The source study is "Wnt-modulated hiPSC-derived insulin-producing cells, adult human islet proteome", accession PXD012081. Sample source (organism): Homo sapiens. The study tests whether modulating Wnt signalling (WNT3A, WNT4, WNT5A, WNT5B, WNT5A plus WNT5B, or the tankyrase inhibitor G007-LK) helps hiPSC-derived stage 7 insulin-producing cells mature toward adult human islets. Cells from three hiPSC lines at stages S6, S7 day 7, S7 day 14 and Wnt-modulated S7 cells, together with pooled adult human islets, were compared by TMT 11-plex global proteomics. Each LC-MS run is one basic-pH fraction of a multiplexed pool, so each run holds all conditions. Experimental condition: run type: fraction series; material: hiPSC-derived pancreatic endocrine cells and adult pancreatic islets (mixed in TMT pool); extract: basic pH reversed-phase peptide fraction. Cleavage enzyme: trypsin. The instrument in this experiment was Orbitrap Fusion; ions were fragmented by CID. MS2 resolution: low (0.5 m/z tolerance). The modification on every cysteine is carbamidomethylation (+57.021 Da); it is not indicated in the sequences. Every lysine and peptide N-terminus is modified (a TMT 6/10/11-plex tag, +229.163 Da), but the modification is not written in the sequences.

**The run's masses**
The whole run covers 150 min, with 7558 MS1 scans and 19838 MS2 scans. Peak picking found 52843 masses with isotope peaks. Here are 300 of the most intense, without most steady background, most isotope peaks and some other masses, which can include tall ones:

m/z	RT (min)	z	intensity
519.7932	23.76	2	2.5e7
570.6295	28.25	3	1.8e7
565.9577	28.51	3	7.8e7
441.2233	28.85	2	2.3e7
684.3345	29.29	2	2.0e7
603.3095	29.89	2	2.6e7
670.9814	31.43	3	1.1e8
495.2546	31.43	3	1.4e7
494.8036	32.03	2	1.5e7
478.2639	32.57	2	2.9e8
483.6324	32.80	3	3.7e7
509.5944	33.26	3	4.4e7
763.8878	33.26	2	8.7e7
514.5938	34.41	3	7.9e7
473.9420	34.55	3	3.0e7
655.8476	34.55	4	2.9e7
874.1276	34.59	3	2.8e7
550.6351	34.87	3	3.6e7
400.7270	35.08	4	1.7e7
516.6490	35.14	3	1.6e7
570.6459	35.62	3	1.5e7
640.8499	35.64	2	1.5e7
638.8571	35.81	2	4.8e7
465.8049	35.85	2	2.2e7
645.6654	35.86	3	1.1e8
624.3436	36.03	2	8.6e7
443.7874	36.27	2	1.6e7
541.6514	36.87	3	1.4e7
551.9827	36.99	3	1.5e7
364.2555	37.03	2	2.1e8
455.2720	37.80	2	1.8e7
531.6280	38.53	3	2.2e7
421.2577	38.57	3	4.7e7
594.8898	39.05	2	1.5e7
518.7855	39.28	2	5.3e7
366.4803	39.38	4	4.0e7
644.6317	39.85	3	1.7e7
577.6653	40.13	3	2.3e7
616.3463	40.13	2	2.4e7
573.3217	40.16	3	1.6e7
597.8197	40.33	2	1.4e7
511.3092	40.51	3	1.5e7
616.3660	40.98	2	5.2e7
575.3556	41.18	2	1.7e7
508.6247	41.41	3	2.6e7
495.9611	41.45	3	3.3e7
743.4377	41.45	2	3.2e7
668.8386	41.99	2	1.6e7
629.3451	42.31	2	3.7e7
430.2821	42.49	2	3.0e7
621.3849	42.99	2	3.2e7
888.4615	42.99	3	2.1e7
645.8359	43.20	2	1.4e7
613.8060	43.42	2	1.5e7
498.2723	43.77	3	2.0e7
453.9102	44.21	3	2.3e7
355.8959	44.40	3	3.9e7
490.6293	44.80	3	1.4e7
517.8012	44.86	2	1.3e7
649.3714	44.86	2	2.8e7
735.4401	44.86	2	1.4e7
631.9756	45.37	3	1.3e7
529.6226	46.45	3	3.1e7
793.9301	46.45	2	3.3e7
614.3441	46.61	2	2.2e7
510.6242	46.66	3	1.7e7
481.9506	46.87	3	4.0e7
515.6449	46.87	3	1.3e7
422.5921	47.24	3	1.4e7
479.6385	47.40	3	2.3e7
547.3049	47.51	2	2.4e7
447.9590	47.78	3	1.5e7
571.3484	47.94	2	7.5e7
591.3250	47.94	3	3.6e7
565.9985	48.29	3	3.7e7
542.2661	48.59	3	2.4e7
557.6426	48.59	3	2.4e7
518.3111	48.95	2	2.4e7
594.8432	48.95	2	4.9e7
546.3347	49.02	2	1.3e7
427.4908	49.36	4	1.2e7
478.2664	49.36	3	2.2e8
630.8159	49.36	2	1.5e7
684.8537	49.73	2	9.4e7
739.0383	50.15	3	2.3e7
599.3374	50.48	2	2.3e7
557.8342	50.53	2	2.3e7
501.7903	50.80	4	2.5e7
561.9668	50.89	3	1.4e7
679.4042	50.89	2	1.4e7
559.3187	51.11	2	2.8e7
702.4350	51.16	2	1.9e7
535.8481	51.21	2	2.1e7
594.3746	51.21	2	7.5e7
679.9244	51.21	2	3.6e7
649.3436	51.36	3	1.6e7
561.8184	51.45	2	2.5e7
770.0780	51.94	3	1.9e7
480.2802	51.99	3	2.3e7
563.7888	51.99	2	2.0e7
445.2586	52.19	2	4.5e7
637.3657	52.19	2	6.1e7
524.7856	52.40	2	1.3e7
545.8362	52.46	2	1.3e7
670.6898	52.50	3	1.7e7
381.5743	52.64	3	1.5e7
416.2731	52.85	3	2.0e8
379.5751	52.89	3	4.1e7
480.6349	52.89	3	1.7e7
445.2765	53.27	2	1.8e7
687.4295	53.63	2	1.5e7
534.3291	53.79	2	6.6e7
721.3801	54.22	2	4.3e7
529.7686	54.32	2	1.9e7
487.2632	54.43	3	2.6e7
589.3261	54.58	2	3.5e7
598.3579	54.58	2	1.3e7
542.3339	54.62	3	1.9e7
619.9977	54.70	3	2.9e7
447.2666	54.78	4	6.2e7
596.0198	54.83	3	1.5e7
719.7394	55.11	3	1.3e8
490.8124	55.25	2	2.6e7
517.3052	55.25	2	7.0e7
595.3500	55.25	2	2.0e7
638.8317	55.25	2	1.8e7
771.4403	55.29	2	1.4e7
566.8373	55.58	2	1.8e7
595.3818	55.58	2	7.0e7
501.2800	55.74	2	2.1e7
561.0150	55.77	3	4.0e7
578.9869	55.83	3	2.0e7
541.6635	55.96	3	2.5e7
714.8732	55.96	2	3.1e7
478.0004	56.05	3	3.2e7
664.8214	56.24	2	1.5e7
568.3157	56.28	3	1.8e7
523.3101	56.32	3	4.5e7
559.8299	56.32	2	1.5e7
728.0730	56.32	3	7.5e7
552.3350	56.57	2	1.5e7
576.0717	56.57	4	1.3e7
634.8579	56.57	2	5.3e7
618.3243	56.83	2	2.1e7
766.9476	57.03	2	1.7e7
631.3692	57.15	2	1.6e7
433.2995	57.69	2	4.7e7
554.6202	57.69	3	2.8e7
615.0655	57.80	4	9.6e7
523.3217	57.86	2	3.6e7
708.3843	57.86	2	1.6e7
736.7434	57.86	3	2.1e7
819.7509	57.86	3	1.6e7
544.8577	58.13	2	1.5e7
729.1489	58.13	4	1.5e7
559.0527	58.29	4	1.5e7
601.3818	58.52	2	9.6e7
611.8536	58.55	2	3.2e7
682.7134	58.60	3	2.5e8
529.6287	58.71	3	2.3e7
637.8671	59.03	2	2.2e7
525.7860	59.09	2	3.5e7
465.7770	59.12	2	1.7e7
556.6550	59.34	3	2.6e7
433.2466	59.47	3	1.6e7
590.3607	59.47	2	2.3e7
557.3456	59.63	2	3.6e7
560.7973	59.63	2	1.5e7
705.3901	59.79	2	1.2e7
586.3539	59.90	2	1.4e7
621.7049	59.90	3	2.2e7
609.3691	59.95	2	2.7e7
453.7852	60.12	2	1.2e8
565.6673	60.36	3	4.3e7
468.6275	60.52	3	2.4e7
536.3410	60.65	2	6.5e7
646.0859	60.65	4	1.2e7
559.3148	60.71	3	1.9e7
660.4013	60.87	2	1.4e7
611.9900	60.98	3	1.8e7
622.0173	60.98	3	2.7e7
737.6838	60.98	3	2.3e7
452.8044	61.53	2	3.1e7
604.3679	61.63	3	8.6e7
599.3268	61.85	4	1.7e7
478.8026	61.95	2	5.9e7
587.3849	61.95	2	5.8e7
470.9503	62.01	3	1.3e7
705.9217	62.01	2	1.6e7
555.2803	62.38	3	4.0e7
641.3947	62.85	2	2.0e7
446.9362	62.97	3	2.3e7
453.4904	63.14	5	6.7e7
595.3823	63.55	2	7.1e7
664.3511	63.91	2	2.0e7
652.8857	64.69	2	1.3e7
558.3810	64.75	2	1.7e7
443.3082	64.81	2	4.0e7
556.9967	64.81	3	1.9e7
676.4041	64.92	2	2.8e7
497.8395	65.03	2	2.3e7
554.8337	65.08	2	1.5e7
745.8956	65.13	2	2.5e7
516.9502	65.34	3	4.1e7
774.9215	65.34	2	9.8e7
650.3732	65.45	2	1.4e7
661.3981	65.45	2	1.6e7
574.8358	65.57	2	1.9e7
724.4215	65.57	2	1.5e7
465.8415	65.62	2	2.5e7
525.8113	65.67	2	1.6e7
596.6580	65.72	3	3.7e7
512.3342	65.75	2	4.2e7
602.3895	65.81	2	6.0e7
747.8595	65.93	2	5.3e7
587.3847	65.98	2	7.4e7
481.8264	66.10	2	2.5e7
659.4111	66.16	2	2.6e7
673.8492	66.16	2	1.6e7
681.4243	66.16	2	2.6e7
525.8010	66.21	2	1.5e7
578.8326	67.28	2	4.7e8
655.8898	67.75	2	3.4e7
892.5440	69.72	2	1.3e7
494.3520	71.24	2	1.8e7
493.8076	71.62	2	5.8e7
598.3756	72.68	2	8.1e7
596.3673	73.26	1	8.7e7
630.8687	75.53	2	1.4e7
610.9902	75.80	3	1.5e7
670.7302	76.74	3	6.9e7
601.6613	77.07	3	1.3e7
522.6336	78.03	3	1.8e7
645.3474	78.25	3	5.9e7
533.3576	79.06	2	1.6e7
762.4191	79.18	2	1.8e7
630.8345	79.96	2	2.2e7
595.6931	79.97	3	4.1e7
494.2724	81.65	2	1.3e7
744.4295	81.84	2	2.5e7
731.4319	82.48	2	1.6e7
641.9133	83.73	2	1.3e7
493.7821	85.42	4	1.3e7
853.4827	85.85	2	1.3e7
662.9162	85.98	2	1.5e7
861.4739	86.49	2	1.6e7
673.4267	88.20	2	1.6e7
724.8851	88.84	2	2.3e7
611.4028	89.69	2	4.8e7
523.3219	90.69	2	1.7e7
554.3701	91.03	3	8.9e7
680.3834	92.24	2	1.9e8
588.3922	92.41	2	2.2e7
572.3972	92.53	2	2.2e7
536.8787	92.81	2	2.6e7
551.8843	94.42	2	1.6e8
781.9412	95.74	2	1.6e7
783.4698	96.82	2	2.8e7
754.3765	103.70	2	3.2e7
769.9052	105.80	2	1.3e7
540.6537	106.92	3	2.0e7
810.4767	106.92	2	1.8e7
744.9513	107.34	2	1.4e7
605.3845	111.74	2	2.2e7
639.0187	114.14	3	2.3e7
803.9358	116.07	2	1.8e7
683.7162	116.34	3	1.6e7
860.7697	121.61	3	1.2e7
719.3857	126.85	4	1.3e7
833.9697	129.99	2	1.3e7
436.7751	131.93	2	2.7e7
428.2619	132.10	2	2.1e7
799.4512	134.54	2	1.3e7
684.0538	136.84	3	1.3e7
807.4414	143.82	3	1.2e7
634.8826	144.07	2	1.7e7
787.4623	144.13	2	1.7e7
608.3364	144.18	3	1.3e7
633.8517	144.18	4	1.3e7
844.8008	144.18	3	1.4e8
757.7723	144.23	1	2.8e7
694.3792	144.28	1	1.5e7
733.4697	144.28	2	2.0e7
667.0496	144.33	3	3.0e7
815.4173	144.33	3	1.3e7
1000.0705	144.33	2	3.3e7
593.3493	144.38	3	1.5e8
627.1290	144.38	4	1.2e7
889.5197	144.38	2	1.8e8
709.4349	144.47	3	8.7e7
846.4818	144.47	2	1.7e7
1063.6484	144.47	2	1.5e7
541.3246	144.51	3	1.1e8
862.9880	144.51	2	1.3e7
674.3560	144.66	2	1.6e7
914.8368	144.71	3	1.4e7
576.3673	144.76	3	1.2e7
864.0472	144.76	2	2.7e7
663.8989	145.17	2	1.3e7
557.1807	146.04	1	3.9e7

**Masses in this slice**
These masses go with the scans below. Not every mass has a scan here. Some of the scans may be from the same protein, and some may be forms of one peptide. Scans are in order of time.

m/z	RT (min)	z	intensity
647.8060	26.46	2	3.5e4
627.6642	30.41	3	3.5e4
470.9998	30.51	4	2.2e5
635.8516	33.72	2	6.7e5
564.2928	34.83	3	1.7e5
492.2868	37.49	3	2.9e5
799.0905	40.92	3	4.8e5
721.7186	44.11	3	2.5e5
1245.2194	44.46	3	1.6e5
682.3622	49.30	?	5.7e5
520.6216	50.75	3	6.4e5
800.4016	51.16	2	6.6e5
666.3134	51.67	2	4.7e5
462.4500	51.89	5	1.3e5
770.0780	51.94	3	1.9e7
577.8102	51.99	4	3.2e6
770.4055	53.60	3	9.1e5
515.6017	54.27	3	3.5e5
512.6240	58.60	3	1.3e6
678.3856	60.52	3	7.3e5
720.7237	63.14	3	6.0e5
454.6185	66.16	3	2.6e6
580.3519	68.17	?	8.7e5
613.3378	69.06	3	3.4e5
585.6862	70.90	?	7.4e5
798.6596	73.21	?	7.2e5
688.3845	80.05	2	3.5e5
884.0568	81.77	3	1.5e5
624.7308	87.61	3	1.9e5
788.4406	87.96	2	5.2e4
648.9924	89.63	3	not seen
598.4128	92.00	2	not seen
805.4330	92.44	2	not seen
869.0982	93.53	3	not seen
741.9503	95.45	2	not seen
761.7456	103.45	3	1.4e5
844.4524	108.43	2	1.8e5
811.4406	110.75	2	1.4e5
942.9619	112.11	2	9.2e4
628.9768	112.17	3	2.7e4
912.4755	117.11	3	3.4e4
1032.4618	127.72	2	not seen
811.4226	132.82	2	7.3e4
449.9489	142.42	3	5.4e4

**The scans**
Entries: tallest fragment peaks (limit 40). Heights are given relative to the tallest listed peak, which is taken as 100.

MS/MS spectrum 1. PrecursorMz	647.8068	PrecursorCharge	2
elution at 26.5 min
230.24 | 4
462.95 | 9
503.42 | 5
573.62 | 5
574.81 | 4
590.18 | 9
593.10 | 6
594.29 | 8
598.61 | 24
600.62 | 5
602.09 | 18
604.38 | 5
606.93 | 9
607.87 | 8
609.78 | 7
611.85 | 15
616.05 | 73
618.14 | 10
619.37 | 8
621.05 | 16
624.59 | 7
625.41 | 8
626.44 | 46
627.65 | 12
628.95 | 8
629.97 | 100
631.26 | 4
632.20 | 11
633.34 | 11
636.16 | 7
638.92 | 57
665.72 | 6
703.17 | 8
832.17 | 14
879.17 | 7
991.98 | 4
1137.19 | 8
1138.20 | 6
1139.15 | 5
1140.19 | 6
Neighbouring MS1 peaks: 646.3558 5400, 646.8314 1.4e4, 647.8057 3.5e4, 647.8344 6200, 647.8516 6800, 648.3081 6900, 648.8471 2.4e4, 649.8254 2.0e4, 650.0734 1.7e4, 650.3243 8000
Interpretation: WSEAECQR
Match confidence: very strong
Source protein: BTB/POZ domain-containing protein 2 (BTBD2, Q9BX70)
Assigned peaks:
462.95: y3+
632.20: b3+
638.92: p-H2O++
703.17: b4+
832.17: b5+
879.17: y7+

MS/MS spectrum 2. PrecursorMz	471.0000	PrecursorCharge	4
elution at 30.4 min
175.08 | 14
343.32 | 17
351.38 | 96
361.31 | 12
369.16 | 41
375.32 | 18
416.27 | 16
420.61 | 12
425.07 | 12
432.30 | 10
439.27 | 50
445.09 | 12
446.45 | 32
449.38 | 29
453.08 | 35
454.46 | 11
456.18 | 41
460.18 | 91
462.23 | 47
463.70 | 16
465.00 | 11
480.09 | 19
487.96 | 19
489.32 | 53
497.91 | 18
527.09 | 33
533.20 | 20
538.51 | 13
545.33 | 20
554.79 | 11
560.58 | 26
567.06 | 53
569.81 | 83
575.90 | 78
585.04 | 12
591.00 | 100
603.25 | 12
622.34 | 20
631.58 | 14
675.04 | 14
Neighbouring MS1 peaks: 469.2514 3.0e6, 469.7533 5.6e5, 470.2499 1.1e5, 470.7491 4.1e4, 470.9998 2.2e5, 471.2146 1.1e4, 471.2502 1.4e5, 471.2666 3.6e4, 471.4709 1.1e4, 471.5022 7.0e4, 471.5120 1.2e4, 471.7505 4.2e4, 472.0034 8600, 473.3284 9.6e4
Interpretation: RFSEGTSADREIQR
Match confidence: very strong
Source protein: 26S proteasome regulatory subunit 10B (PSMC6, P62333)
Assigned peaks:
175.08: y1+
351.38: y5++
375.32: b4++
416.27: y3+
446.45: b10+++
454.46: b6++
487.96: y8++
497.91: b7++
527.09: b12+++
533.20: b2+ or b8++
538.51: y9++
545.33: y4+
567.06: y10++
569.81: b13+++
591.00: b9++
603.25: b3-NH3+
631.58: y11++
675.04: y12++

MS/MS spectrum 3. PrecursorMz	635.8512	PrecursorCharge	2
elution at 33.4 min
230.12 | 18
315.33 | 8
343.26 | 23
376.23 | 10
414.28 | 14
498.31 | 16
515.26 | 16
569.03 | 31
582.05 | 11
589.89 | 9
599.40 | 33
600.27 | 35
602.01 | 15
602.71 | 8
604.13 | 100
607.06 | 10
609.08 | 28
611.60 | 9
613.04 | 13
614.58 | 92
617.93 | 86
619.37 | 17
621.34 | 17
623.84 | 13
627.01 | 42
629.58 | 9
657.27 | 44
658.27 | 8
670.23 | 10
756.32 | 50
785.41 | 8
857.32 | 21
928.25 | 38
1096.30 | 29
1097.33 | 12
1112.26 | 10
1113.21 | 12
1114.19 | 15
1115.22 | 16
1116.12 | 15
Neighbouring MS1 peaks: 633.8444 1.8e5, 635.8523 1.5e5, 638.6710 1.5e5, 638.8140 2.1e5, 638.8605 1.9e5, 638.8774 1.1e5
Interpretation: LAGGEVPQDR
Match confidence: very strong
Source protein: Arylsulfatase L (ARSL, P51690)
Assigned peaks:
315.33: a1+
343.26: b1+
414.28: b2+
515.26: y4+
614.58: y5+
627.01: p-H2O++
657.27: b5+
658.27: b5+ isotope
756.32: b6+
857.32: y8+
928.25: y9+

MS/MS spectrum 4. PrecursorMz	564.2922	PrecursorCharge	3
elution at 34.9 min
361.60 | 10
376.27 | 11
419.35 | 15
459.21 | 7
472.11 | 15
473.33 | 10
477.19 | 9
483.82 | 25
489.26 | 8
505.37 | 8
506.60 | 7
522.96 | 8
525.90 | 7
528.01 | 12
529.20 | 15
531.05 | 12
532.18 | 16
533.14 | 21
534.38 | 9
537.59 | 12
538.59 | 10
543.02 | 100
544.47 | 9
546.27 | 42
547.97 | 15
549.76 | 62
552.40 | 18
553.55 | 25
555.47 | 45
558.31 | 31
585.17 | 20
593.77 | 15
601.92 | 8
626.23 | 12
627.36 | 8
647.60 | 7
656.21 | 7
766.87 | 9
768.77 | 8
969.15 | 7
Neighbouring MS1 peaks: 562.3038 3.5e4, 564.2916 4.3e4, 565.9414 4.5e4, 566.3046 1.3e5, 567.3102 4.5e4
Interpretation: NQLHDEVHQWR
Match confidence: very strong
Source protein: Neuroendocrine convertase 2 (PCSK2, P16519)
Assigned peaks:
361.60: b4++
419.35: b5++
472.11: b2+ or y3-NH3+
483.82: b6++
489.26: y3+
533.14: b7++
553.55: y8++
558.31: p-H2O+++
585.17: b3+
626.23: y4+
969.15: y7+

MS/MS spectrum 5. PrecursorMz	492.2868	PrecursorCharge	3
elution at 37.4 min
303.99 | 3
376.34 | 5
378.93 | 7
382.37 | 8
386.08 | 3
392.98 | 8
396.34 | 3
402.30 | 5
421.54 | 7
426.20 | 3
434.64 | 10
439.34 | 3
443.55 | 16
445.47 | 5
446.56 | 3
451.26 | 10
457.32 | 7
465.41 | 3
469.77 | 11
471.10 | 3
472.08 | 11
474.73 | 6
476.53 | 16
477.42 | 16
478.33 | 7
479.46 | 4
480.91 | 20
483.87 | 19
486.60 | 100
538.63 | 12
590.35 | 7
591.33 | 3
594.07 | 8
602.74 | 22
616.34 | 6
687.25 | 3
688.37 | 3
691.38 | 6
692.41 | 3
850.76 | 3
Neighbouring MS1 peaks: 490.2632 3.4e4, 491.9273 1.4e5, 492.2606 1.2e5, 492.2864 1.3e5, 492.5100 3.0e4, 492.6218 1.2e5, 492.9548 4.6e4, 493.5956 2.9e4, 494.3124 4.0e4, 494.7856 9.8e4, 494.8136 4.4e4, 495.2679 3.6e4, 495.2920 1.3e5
Interpretation: GVCTHTLTK
Match confidence: very strong
Source protein: F-box-like/WD repeat-containing protein TBL1X (TBL1X, O60907)
Assigned peaks:
376.34: y1+
392.98: b5++
443.55: b6++
465.41: y6++
477.42: y2+
478.33: y2+ isotope
486.60: p-H2O+++
590.35: y3+
591.33: y3+ isotope
691.38: y4+
692.41: y4+ isotope

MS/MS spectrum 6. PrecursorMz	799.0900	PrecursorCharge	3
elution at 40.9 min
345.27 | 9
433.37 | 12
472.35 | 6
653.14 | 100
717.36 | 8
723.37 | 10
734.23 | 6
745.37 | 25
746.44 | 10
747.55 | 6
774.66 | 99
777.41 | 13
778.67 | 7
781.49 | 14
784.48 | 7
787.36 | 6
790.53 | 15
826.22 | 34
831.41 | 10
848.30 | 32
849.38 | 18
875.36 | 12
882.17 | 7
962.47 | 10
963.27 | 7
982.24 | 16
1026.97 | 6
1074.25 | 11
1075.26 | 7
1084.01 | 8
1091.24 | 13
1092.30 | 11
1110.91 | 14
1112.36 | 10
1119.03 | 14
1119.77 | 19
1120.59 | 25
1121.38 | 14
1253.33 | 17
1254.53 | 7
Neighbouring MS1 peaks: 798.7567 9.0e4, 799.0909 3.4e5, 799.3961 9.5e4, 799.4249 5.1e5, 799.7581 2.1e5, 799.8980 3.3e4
Interpretation: LESADKSDQN[Deamidated]NTAEGK
Match confidence: moderate
Other contenders: LESADKSDQNN[Deamidated]TAEGK - very weak; LESADKSDQ[Deamidated]NNTAEGK - very weak
Localization is not certain.
Source protein: THUMP domain-containing protein 1 (THUMPD1, Q9NXG2)
Assigned peaks (first sequence):
433.37: y2+
472.35: b2+
653.14: b8++
734.23: y5+
745.37: b5+
746.44: b5+ isotope
774.66: b10++
826.22: y11++
831.41: b11++ or y6-NH3+
848.30: y6+
849.38: y6+ isotope
882.17: b12++
962.47: y14++
982.24: b14++
1026.97: y15++
1091.24: y8+
1092.30: y8+ isotope

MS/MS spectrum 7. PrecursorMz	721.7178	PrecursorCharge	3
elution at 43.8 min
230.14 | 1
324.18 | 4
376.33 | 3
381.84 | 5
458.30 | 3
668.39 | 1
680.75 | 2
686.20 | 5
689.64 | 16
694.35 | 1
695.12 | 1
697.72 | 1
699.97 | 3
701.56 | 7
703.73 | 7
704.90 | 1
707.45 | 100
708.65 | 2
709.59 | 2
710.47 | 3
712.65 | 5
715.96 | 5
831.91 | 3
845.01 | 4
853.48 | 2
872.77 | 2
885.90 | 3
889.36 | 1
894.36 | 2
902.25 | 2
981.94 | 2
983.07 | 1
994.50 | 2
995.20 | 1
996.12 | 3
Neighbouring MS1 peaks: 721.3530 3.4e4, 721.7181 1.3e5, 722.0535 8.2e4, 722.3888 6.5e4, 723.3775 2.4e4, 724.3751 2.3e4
Interpretation: no peptide assigned

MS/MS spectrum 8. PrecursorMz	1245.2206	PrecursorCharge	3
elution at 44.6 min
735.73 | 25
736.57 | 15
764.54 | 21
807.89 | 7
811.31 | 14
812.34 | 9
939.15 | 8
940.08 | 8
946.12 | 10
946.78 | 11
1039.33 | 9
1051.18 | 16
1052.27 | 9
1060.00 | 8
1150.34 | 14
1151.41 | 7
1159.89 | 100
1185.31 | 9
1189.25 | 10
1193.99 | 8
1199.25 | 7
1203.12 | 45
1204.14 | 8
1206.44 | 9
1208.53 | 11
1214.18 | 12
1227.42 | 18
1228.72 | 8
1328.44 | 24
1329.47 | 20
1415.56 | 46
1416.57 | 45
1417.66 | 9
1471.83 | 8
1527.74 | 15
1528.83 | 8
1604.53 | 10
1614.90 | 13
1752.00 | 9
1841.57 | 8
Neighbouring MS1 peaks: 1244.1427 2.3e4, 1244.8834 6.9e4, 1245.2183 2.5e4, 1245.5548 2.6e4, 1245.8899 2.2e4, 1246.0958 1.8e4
Interpretation: QGGYSQSNYNSPGSGQNYSGPPSSYQSSQGGYGR as its M+1 isotope
Match confidence: strong
Source protein: Interleukin enhancer-binding factor 3 (ILF3, Q12906)
Assigned peaks:
735.73: y14++
764.54: y15++
807.89: y16++
811.31: y8+
812.34: y8+ isotope
939.15: y9+
946.78: y18++
1039.33: y20++
1051.18: b18-H2O++ or b8+
1060.00: b18++
1159.89: y23++
1189.25: y11+
1193.99: y24-H2O++
1203.12: y24++
1328.44: b10+
1329.47: b10+ isotope
1415.56: b11+
1416.57: b11+ isotope
1527.74: y15+
1528.83: y15+ isotope
1841.57: b16+

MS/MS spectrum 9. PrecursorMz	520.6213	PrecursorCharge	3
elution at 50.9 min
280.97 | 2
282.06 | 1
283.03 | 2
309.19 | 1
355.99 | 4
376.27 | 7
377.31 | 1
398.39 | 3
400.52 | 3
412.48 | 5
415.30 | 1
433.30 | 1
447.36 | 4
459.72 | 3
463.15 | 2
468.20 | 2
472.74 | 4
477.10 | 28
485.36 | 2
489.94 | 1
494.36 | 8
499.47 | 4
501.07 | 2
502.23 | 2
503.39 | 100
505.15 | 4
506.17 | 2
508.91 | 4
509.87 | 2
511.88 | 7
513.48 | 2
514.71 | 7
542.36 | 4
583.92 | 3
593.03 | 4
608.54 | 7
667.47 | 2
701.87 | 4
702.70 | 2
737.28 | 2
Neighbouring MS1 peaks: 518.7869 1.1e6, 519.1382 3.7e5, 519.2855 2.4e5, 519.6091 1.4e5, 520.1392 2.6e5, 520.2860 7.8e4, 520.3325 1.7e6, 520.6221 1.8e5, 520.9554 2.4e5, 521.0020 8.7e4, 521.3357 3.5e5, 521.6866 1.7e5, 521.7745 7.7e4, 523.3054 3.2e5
Interpretation: VHEDIEMTK
Match confidence: very strong
Source protein: Excitatory amino acid transporter 2 (SLC1A2, P43004)
Assigned peaks:
376.27: y1+
377.31: y1+ isotope
477.10: y2+ or b6++
542.36: b7++
737.28: y4+

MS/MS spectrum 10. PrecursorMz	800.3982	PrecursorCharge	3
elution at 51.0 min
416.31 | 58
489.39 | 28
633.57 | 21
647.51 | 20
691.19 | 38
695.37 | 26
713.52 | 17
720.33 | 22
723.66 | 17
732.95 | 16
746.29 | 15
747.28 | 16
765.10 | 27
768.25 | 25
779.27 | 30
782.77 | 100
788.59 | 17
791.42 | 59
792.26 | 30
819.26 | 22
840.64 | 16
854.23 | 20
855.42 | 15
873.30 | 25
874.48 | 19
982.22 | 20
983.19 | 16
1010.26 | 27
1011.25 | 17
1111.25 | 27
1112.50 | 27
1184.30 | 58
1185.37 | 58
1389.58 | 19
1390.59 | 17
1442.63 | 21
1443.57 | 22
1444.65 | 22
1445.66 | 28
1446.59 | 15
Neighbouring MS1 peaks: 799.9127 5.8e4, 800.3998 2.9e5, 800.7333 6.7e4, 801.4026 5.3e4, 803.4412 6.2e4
Interpretation: EVWTQHPGESTVVSGGSEQR
Match confidence: strong
Source protein: Cytoplasmic dynein 2 intermediate chain 1 (DYNC2I1, Q8WVS4)
Assigned peaks:
647.51: b9++
691.19: b10++
695.37: y14++
720.33: y7+
819.26: y8+
840.64: b13++
873.30: b5+
1010.26: b6+
1011.25: b6+ isotope
1389.58: y14+
1390.59: y14+ isotope

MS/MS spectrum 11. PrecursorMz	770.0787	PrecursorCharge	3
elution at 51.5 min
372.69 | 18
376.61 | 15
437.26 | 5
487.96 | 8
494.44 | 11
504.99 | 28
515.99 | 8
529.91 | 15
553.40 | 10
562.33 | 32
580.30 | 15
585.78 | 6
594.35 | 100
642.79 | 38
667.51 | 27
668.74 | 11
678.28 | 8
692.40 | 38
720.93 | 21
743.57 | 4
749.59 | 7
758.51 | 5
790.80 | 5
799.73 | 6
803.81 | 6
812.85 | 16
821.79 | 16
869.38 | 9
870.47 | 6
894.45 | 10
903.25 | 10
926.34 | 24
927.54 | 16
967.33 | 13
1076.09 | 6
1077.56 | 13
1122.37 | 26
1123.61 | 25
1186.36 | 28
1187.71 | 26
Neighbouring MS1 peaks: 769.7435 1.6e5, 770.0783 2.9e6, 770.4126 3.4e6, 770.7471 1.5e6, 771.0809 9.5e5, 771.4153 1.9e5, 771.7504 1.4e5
Interpretation: LREDENAEPVGTTYQK
Match confidence: very strong
Source protein: Drebrin (DBN1, Q16643)
Assigned peaks:
642.79: b9++
821.79: b13++
869.38: y5+
870.47: y5+ isotope
903.25: b14++
926.34: y6+
927.54: y6+ isotope
967.33: b15++
1122.37: y8+
1186.36: b8+

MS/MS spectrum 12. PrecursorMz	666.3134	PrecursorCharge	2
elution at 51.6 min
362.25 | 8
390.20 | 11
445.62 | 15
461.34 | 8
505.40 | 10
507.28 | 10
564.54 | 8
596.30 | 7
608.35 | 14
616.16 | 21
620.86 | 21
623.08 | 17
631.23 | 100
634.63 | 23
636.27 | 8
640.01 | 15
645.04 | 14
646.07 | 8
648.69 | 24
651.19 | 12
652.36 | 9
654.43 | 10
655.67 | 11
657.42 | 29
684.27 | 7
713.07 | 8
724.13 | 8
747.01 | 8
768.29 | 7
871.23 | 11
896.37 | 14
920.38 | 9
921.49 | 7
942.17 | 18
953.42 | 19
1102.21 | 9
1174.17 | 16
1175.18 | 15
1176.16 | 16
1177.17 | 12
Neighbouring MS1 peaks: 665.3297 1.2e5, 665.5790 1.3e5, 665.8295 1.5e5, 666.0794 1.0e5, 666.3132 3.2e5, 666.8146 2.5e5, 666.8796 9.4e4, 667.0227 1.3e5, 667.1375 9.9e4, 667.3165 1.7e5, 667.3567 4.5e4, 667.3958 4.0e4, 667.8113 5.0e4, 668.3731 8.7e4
Interpretation: CAFCGAGFGR
Match confidence: very strong
Source protein: Zinc finger protein 316 (ZNF316, A6NFI3)
Assigned peaks:
362.25: a1+
390.20: b1+
461.34: b2+
507.28: y5+
608.35: b3+
657.42: p-H2O++
768.29: b4+
896.37: b6+
953.42: b7+

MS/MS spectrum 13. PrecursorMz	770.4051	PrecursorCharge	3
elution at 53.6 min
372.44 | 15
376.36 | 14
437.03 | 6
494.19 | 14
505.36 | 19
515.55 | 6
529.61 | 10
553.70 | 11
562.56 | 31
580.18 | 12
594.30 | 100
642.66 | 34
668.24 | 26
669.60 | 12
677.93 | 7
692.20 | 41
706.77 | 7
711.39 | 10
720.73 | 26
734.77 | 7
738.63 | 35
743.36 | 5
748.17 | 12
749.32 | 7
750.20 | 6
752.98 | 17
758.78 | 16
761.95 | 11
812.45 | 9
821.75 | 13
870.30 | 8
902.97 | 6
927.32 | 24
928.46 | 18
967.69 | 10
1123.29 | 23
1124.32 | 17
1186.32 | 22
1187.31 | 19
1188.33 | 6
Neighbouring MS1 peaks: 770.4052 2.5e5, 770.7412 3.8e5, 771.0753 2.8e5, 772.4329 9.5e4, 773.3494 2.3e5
Relative to scan 11, the neutral mass is about 0.98 Da heavier. The peaks in common include scan 11's b8+, b9++, b13++, b14++ and b15++.
Interpretation: LREDENAEPVGTTYQ[Deamidated]K
Match confidence: very strong
Source protein: Drebrin (DBN1, Q16643)
Assigned peaks:
372.44: b4++
437.03: b5++
505.36: y2+
529.61: b7++
562.56: y8++
594.30: b8++
642.66: b9++
668.24: y3+
692.20: b10++
711.39: b11-H2O++
720.73: b11++
743.36: b4+
761.95: b12-H2O++
812.45: b13-H2O++
821.75: b13++
870.30: y5+
902.97: b14++
927.32: y6+
928.46: y6+ isotope
967.69: b15++
1123.29: y8+
1124.32: y8+ isotope
1186.32: b8+
1187.31: b8+ isotope

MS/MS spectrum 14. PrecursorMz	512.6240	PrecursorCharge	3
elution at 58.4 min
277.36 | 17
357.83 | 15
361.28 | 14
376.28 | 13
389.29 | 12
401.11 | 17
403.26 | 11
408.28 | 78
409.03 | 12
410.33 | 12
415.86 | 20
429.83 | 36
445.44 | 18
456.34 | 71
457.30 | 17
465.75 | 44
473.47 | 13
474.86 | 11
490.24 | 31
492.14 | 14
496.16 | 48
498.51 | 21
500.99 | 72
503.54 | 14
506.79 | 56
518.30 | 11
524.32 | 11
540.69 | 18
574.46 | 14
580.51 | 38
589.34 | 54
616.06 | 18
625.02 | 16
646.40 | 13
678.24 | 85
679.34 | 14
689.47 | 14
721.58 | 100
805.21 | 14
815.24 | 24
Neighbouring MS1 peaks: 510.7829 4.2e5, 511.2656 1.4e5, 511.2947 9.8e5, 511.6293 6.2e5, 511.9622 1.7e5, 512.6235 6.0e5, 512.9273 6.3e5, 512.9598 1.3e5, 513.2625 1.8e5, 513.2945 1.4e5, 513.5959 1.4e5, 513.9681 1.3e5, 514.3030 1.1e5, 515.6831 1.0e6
Interpretation: LLPPAHCETLR
Match confidence: very strong
Source protein: N-chimaerin (CHN1, P15882)
Assigned peaks:
361.28: b5++
389.29: y3+
408.28: y6++
429.83: b6++
456.34: b2+
457.30: b2+ isotope
492.14: y8++
500.99: b7-H2O++
506.79: p-H2O+++
518.30: y4+
540.69: y9++
574.46: b8++
625.02: b9++
678.24: y5+
679.34: y5+ isotope
721.58: b5+
815.24: y6+

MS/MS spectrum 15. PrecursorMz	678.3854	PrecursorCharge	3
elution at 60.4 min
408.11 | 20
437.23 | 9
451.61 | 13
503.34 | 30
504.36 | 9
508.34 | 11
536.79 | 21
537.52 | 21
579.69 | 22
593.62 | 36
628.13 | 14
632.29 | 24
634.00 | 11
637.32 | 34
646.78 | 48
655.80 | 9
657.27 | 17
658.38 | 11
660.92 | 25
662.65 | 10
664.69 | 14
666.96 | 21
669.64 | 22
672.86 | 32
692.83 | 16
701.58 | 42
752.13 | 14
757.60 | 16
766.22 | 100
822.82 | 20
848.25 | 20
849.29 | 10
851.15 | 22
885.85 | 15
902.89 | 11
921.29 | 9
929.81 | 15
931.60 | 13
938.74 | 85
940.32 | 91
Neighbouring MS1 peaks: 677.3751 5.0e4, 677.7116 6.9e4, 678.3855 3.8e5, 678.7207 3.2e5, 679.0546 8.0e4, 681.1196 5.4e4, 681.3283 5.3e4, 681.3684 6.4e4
Interpretation: KLNSGGGLSEELGSAR
Match confidence: very strong
Source protein: Histone-lysine N-methyltransferase EHMT2 (EHMT2, Q96KQ7)
Assigned peaks:
503.34: y5+
504.36: y5+ isotope
508.34: b6++
536.79: b7++
593.62: b8++
632.29: y6+
637.32: b9++
701.58: b10++
766.22: b11++
822.82: b12++
848.25: y8+
849.29: y8+ isotope
851.15: b13++

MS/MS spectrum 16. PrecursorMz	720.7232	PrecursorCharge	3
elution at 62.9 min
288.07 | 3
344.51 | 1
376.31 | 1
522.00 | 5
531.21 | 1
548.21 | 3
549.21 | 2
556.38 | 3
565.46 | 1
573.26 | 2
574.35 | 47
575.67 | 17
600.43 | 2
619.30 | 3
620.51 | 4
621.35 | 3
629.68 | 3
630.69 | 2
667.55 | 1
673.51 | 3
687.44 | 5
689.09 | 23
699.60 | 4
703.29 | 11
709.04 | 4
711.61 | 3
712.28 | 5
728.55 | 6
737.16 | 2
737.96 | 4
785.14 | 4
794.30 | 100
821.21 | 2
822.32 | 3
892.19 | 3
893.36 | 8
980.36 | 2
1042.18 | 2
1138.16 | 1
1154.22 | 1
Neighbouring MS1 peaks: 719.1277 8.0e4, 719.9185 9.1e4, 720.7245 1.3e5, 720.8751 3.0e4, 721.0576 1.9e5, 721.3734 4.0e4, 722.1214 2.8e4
Interpretation: VGDVQGQESESQLPTK
Match confidence: strong
Source protein: Deubiquitinating protein VCPIP1 (VCPIP1, Q96JH7)
Assigned peaks:
522.00: b8++
574.35: y3+
629.68: b10++
673.51: b11++
687.44: y4+
794.30: b13++
893.36: b15++

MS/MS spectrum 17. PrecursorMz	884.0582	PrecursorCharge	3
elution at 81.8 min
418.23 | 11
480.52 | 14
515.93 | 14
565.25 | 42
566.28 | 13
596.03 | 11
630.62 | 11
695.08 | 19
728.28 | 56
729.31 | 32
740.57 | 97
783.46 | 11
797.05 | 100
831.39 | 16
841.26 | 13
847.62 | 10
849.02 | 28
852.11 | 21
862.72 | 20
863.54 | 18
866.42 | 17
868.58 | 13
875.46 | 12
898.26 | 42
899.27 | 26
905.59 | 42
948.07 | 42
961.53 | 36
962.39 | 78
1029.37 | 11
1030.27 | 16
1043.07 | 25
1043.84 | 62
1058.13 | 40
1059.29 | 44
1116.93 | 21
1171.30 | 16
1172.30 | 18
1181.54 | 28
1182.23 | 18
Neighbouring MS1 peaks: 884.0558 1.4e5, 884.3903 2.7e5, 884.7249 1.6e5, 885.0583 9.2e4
Interpretation: TSHSSTEACCELCGLYFENR
Match confidence: very strong
Source protein: Protein Wiz (WIZ, O95785)
Assigned peaks:
418.23: b2+ or y3+
480.52: b7++
515.93: b8++
565.25: y4+
566.28: y4+ isotope
596.03: b9++
728.28: y5+
740.57: b11++
797.05: b12++
841.26: y6+
898.26: y7+
899.27: y7+ isotope
905.59: b14++
961.53: y15++
962.39: b15++
1043.84: b16++
1116.93: y18++ or b17++
1181.54: b18++

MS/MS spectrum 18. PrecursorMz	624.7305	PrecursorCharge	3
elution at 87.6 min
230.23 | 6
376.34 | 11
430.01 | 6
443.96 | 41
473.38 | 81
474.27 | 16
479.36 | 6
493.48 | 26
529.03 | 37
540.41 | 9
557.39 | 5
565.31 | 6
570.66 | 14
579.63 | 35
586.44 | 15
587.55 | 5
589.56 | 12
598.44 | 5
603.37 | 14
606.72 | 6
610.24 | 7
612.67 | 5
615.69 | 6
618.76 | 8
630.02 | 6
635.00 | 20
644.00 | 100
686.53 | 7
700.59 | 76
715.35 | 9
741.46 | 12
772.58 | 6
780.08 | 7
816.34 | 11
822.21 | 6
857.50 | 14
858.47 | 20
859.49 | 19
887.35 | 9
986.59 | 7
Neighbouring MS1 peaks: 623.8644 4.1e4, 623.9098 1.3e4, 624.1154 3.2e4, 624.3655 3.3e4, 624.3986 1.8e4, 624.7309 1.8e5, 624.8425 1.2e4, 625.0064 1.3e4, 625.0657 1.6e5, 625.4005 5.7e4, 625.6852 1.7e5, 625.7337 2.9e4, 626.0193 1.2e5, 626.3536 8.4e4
Interpretation: VKAEVATELPK
Match confidence: very strong
Source protein: Chromodomain-helicase-DNA-binding protein 1-like (CHD1L, Q86WJ1)
Assigned peaks:
376.34: y1+
443.96: b4++
473.38: y2+
474.27: y2+ isotope
493.48: b5++
529.03: b6++
570.66: b7-H2O++
579.63: b7++
586.44: y3+
587.55: y3+ isotope
618.76: p-H2O+++
635.00: b8-H2O++
644.00: b8++
686.53: b2+
700.59: b9++
715.35: y4+
772.58: y10++
986.59: y7+

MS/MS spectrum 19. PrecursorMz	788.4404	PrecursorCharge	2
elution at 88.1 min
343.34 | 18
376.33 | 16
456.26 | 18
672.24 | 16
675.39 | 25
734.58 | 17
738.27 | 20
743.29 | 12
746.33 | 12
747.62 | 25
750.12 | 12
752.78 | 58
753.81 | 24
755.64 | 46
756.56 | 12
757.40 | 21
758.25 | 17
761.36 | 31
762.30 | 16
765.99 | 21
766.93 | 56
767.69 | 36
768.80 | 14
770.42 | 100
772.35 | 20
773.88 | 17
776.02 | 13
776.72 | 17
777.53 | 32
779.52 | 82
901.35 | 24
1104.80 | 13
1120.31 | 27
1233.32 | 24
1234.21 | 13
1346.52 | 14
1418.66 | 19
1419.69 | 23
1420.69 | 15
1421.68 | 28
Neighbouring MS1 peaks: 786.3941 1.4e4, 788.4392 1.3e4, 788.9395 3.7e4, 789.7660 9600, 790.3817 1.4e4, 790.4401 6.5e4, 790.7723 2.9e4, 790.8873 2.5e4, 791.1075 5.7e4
Interpretation: LLTSQELQMQR
Match confidence: strong
Source protein: Probable helicase senataxin (SETX, Q7Z333)
Assigned peaks:
343.34: b1+
456.26: b2+
675.39: y5+
772.35: b5+
779.52: p-H2O++
901.35: b6+
1120.31: y9+
1233.32: y10+
1234.21: y10+ isotope

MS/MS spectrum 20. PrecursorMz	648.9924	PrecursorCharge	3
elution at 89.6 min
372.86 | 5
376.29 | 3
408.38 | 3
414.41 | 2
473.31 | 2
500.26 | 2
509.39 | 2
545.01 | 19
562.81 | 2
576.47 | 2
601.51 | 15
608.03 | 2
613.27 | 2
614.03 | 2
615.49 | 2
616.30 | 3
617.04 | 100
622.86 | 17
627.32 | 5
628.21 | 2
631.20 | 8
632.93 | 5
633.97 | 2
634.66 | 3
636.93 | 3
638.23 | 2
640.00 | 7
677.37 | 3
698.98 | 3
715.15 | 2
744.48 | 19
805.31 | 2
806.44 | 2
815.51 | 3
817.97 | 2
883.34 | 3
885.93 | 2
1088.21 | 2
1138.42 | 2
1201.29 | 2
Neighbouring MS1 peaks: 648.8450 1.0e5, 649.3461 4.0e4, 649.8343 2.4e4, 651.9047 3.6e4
Interpretation: DGQWVSDALPAAEGGSR
Match confidence: strong
Source protein: Chromodomain-helicase-DNA-binding protein 1-like (CHD1L, Q86WJ1)
Assigned peaks:
372.86: y8++
376.29: y4+
545.01: b8++
601.51: b9++
744.48: y8+
815.51: b5+

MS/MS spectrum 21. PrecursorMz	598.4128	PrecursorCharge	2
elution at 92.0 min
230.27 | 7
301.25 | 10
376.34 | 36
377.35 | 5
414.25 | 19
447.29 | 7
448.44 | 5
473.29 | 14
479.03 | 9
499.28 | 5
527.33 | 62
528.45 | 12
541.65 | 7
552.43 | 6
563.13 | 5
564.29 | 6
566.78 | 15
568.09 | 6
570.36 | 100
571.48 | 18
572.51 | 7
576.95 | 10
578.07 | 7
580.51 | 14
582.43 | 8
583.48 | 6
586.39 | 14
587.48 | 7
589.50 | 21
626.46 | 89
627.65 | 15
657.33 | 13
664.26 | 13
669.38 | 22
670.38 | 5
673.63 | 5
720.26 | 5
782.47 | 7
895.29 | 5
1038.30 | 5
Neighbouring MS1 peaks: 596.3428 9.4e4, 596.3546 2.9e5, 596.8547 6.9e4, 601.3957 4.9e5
Interpretation: ALLVPPK
Match confidence: very strong
Source protein: SH3 and PX domain-containing protein 2B (SH3PXD2B, A1X283)
Assigned peaks:
301.25: b1+
376.34: y1+
377.35: y1+ isotope
414.25: b2+
473.29: y2+
499.28: a3+
527.33: b3+
528.45: b3+ isotope
552.43: y3-H2O+
570.36: y3+
571.48: y3+ isotope
589.50: p-H2O++
626.46: b4+
627.65: b4+ isotope
669.38: y4+
670.38: y4+ isotope
782.47: y5+

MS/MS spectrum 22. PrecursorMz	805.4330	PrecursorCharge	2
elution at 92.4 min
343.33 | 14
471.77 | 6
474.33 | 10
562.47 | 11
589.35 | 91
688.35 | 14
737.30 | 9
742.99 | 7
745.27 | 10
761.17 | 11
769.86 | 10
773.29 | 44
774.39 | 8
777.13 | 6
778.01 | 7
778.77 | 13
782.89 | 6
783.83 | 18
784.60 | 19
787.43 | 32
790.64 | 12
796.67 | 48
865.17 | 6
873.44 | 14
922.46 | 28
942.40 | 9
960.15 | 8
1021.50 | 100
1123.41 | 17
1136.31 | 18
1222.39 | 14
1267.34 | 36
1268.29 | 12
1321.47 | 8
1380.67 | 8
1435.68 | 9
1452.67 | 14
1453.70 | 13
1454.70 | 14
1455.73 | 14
Interpretation: IMDVGQSYVVNR
Match confidence: very strong
Source protein: 6-phosphofructo-2-kinase/fructose-2,6-bisphosphatase 4 (PFKFB4, Q16877)
Assigned peaks:
343.33: b1+
474.33: b2+
589.35: b3+
688.35: b4+
737.30: y6+
745.27: b5+
796.67: p-H2O++
865.17: y7+
873.44: b6+
922.46: y8+
942.40: b7-H2O+
1021.50: y9+
1123.41: b8+
1136.31: y10+
1222.39: b9+
1267.34: y11+
1268.29: y11+ isotope
1321.47: b10+
1435.68: b11+

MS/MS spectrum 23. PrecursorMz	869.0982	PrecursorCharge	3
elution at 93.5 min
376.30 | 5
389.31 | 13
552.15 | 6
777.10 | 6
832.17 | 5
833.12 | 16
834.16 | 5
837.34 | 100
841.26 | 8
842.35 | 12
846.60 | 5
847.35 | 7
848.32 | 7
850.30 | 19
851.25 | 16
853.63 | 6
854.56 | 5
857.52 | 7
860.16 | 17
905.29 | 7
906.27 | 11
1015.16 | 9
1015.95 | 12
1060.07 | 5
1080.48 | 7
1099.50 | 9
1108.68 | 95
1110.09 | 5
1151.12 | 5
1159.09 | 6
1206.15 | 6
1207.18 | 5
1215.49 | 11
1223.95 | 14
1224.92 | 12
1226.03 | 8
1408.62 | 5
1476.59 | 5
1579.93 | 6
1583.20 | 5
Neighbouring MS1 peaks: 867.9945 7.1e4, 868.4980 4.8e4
Interpretation: SQSSSAEQSFLFSREEADTLR as its M+1 isotope
Match confidence: strong
Source protein: Mitotic spindle assembly checkpoint protein MAD1 (MAD1L1, Q9Y6D9)
Assigned peaks:
389.31: y3+ or b6++
833.12: y7+
834.16: y7+ isotope
850.30: y14++
905.29: y15-H2O++
906.27: b7+
1015.95: b16++
1080.48: y19++
1099.50: b18-H2O++
1108.68: b18++
1159.09: b19++
1215.49: b20++

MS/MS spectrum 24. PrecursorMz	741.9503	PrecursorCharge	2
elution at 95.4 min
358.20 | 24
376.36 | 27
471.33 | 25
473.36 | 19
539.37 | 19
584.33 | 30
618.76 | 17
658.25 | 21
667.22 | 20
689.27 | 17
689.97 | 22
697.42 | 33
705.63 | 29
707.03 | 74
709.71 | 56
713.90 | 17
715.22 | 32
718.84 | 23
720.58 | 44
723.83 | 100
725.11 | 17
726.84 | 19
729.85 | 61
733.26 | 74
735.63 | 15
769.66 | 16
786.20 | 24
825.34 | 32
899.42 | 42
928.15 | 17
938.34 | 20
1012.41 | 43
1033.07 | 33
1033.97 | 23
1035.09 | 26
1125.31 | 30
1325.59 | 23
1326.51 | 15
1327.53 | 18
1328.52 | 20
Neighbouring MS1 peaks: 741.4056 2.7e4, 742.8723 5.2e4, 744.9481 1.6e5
Interpretation: QLLLQLNQQR
Match confidence: very strong
Source protein: Hypermethylated in cancer 2 protein (HIC2, Q96JB3)
Assigned peaks:
358.20: b1+
471.33: b2+
584.33: b3+
658.25: y5+
697.42: b4+
733.26: p-H2O++
786.20: y6+
825.34: b5+
899.42: y7+
938.34: b6+
1012.41: y8+
1125.31: y9+

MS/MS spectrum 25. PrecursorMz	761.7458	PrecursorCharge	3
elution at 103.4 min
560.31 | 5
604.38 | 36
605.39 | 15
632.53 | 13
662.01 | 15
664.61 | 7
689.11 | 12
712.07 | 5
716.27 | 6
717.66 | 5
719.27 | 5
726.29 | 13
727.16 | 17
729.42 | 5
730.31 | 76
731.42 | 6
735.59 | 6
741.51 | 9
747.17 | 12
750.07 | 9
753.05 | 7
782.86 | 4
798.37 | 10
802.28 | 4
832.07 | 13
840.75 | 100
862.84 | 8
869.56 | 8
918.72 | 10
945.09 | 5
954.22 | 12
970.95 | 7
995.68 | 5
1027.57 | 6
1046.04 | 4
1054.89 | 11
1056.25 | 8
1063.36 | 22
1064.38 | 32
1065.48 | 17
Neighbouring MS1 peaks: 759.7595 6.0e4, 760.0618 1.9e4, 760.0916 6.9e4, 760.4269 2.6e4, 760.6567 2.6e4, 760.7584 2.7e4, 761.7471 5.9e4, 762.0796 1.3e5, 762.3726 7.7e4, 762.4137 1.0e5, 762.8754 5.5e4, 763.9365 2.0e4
Interpretation: NSEELYKEIDGVATTR
Match confidence: very strong
Source protein: Receptor-type tyrosine-protein phosphatase delta (PTPRD, P23468)
Assigned peaks:
560.31: b3+
604.38: y6+
605.39: y6+ isotope
662.01: b7++
689.11: b4+
719.27: y7+
726.29: b8++
741.51: y11++
782.86: b9++
798.37: y12++
802.28: b5+
840.75: b10++
918.72: b12++
954.22: b13++
1054.89: b15++

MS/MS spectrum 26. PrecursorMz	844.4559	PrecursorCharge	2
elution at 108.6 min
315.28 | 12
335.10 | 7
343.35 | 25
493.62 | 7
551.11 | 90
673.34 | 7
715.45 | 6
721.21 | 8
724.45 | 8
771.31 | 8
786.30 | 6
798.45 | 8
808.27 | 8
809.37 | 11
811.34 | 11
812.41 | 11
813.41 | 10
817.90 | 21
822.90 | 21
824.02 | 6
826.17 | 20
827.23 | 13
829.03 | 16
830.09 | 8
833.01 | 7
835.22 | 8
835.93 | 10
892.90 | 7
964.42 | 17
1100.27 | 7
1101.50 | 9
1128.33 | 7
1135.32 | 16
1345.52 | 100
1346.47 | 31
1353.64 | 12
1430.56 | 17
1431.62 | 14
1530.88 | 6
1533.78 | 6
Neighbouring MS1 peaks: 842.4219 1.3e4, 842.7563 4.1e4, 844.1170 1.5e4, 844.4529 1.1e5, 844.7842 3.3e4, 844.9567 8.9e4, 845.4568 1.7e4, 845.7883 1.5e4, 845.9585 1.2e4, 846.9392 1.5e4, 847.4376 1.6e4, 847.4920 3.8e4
Interpretation: LPGNISSLNVECR
Match confidence: strong
Source protein: Poly(ADP-ribose) glycohydrolase (PARG, Q86W56)
Assigned peaks:
315.28: a1+
335.10: y2+
343.35: b1+
673.34: y12++
724.45: b5+
811.34: b6+
835.22: p-H2O++
964.42: y8+
1345.52: y12+
1346.47: y12+ isotope
1353.64: b11+

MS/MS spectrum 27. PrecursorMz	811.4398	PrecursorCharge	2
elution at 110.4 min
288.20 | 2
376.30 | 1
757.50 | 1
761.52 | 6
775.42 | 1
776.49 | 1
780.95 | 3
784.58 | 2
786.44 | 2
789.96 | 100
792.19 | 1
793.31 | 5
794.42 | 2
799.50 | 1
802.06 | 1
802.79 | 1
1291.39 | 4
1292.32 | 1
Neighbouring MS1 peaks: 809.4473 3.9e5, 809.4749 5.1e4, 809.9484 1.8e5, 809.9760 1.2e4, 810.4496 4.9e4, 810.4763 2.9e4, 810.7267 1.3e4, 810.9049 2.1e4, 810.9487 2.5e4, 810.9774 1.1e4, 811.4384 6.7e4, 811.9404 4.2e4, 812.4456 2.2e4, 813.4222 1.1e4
Interpretation: none found

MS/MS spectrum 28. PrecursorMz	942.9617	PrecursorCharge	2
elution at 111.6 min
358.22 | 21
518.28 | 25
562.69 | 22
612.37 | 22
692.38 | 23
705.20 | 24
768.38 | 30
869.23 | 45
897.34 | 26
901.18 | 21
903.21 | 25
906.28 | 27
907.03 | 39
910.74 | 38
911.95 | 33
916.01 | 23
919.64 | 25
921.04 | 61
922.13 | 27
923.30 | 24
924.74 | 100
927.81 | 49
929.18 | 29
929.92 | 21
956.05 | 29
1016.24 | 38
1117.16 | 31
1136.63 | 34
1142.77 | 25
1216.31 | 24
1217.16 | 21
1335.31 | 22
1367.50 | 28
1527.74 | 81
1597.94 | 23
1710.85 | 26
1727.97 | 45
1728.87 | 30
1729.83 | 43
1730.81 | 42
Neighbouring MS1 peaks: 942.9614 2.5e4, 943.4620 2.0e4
Interpretation: QCSYTSPYFYALR
Match confidence: very strong
Source protein: Zinc finger protein 462 (ZNF462, Q96JM2)
Assigned peaks:
358.22: b1+
518.28: b2+
768.38: b4+
869.23: b5+
929.18: y7+
956.05: b6+
1016.24: y8+
1117.16: y9+
1216.31: b8+
1217.16: b8+ isotope
1367.50: y11+
1527.74: y12+
1710.85: b12+

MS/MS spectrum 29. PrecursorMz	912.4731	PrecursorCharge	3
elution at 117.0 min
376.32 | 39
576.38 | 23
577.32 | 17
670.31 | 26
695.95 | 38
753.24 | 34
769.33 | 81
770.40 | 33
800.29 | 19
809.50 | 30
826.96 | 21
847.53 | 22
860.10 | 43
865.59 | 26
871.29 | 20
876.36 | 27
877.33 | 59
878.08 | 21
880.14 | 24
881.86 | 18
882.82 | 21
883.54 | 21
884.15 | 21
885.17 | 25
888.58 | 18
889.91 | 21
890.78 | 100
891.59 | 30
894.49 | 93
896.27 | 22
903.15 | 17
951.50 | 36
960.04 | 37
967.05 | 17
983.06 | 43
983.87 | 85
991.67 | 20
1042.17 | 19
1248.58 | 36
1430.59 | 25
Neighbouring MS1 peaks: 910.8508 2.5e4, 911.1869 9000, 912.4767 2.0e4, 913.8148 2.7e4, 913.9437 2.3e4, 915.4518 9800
Interpretation: TTTHVPPELGQIM[Oxidation]DSETFEK as its M+1 isotope
Match confidence: strong
Source protein: CAAX prenyl protease 1 homolog (ZMPSTE24, O75844)
Assigned peaks:
376.32: y1+
670.31: b4+
695.95: b11++
753.24: y4+
769.33: b5+
770.40: b5+ isotope
883.54: b14++
983.87: y15++
991.67: b16++
1042.17: b17++

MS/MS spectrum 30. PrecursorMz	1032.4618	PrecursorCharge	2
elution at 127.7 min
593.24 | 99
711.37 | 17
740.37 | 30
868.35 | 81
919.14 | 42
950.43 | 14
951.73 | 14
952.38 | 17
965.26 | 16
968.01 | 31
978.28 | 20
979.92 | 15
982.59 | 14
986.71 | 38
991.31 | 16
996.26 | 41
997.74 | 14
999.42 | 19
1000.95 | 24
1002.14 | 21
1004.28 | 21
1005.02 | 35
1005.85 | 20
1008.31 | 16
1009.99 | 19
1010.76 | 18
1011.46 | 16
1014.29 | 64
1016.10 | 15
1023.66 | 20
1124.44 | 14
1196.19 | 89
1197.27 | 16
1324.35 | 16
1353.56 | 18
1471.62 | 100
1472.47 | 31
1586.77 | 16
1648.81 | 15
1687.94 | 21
Interpretation: FTDFQPFCCSESGPR
Match confidence: very strong
Source protein: Serine/threonine-protein phosphatase 6 regulatory subunit 2 (PPP6R2, O75170)
Assigned peaks:
593.24: b3+
740.37: b4+
868.35: b5+
952.38: y8+
965.26: b6+
1023.66: p-H2O++
1196.19: y10+
1197.27: y10+ isotope
1324.35: y11+
1471.62: y12+
1472.47: y12+ isotope
1586.77: y13+
1648.81: b11+

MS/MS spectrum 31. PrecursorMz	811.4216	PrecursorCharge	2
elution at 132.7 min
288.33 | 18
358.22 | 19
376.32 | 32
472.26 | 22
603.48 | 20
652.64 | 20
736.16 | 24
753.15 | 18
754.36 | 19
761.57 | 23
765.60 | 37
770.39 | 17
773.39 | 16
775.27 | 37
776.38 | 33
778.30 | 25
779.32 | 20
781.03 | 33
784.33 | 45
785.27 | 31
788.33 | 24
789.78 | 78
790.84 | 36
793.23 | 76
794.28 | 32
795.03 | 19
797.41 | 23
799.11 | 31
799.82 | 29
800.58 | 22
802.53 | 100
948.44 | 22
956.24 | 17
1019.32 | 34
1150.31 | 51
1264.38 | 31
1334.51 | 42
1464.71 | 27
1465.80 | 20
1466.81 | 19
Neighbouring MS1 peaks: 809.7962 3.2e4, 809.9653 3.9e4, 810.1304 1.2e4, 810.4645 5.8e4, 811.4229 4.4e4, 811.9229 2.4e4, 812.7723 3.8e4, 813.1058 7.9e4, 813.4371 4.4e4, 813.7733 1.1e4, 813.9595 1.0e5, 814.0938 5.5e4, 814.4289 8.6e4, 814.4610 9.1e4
Interpretation: QNPTMFAWEIR
Match confidence: very strong
Source protein: Paired box protein Pax-2 (PAX2, Q02962) (or a close relative)
Assigned peaks:
288.33: y2+
358.22: b1+
472.26: b2+
802.53: p-H2O++
948.44: b6+
1019.32: b7+
1150.31: y9+
1264.38: y10+
1334.51: b9+

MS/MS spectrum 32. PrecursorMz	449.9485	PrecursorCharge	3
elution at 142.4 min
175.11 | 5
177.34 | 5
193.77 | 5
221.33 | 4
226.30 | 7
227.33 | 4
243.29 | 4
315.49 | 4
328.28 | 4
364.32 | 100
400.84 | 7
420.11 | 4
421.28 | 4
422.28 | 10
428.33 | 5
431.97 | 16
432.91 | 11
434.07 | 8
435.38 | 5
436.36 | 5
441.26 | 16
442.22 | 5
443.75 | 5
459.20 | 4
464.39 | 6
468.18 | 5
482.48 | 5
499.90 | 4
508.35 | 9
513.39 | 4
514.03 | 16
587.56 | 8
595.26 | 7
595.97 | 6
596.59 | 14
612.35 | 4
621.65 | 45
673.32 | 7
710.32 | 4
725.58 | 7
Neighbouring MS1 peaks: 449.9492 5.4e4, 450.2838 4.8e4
Interpretation: RLLDLSVFR
Match confidence: very strong
Source protein: Monocarboxylate transporter 4 (SLC16A3, O15427)
Assigned peaks:
175.11: y1+
364.32: b4++
421.28: y3+
464.39: b6++
508.35: y4+
514.03: b7++
587.56: b8++
612.35: b3+
621.65: y5+

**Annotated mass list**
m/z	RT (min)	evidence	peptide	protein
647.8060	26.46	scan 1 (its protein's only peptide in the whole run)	WSEAECQR	BTBD2 (rests on one peptide)
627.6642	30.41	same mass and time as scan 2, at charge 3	RFSEGTSADREIQR	PSMC6
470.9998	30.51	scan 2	RFSEGTSADREIQR	PSMC6
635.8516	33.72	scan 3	LAGGEVPQDR	ARSL
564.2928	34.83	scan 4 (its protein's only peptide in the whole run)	NQLHDEVHQWR	PCSK2 (rests on one peptide)
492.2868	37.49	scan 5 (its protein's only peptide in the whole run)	GVCTHTLTK	TBL1X (rests on one peptide)
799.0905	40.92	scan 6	LESADKSDQN[Deamidated]NTAEGK (site uncertain)	THUMPD1
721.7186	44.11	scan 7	unknown	-
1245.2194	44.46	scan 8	QGGYSQSNYNSPGSGQNYSGPPSSYQSSQGGYGR as its M+1 isotope	ILF3
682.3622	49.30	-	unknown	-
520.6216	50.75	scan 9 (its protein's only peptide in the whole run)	VHEDIEMTK	SLC1A2 (rests on one peptide)
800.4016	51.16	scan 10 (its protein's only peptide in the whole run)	EVWTQHPGESTVVSGGSEQR	DYNC2I1 (rests on one peptide)
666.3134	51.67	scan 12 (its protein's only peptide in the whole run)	CAFCGAGFGR	ZNF316 (rests on one peptide)
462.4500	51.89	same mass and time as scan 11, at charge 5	LREDENAEPVGTTYQK	DBN1
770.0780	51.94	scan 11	LREDENAEPVGTTYQK	DBN1
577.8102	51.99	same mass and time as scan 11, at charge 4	LREDENAEPVGTTYQK	DBN1
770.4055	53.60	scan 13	LREDENAEPVGTTYQ[Deamidated]K	DBN1
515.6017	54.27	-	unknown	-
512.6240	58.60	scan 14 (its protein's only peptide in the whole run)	LLPPAHCETLR	CHN1 (rests on one peptide)
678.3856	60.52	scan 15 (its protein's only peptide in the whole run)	KLNSGGGLSEELGSAR	EHMT2 (rests on one peptide)
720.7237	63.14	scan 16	VGDVQGQESESQLPTK	VCPIP1
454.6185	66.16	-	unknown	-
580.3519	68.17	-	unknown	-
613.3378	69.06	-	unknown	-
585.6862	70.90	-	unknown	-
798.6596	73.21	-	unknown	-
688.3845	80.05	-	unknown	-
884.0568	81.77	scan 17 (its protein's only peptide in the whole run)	TSHSSTEACCELCGLYFENR	WIZ (rests on one peptide)
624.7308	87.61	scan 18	VKAEVATELPK	CHD1L
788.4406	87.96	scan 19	LLTSQELQMQR	SETX
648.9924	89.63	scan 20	DGQWVSDALPAAEGGSR	CHD1L
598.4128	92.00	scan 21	ALLVPPK	SH3PXD2B
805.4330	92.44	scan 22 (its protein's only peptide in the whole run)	IMDVGQSYVVNR	PFKFB4 (rests on one peptide)
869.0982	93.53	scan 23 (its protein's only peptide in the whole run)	SQSSSAEQSFLFSREEADTLR as its M+1 isotope	MAD1L1 (rests on one peptide)
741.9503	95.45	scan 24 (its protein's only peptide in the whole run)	QLLLQLNQQR	HIC2 (rests on one peptide)
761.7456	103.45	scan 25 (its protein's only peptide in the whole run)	NSEELYKEIDGVATTR	PTPRD (rests on one peptide)
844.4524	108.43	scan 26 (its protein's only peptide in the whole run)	LPGNISSLNVECR	PARG (rests on one peptide)
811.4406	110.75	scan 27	unknown	-
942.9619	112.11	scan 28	QCSYTSPYFYALR	ZNF462
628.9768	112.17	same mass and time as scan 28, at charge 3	QCSYTSPYFYALR	ZNF462
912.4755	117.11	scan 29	TTTHVPPELGQIM[Oxidation]DSETFEK as its M+1 isotope	ZMPSTE24
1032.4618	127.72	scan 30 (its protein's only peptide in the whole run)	FTDFQPFCCSESGPR	PPP6R2 (rests on one peptide)
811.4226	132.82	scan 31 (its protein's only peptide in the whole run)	QNPTMFAWEIR	PAX2 (or a close relative) (rests on one peptide)
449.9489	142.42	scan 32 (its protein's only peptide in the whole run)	RLLDLSVFR	SLC16A3 (rests on one peptide)

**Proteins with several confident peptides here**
- Scans 18 and 20: 2 peptides of Chromodomain-helicase-DNA-binding protein 1-like (CHD1L, Q86WJ1). These scans cover residues 262-272 and 547-563 of its 897 residues.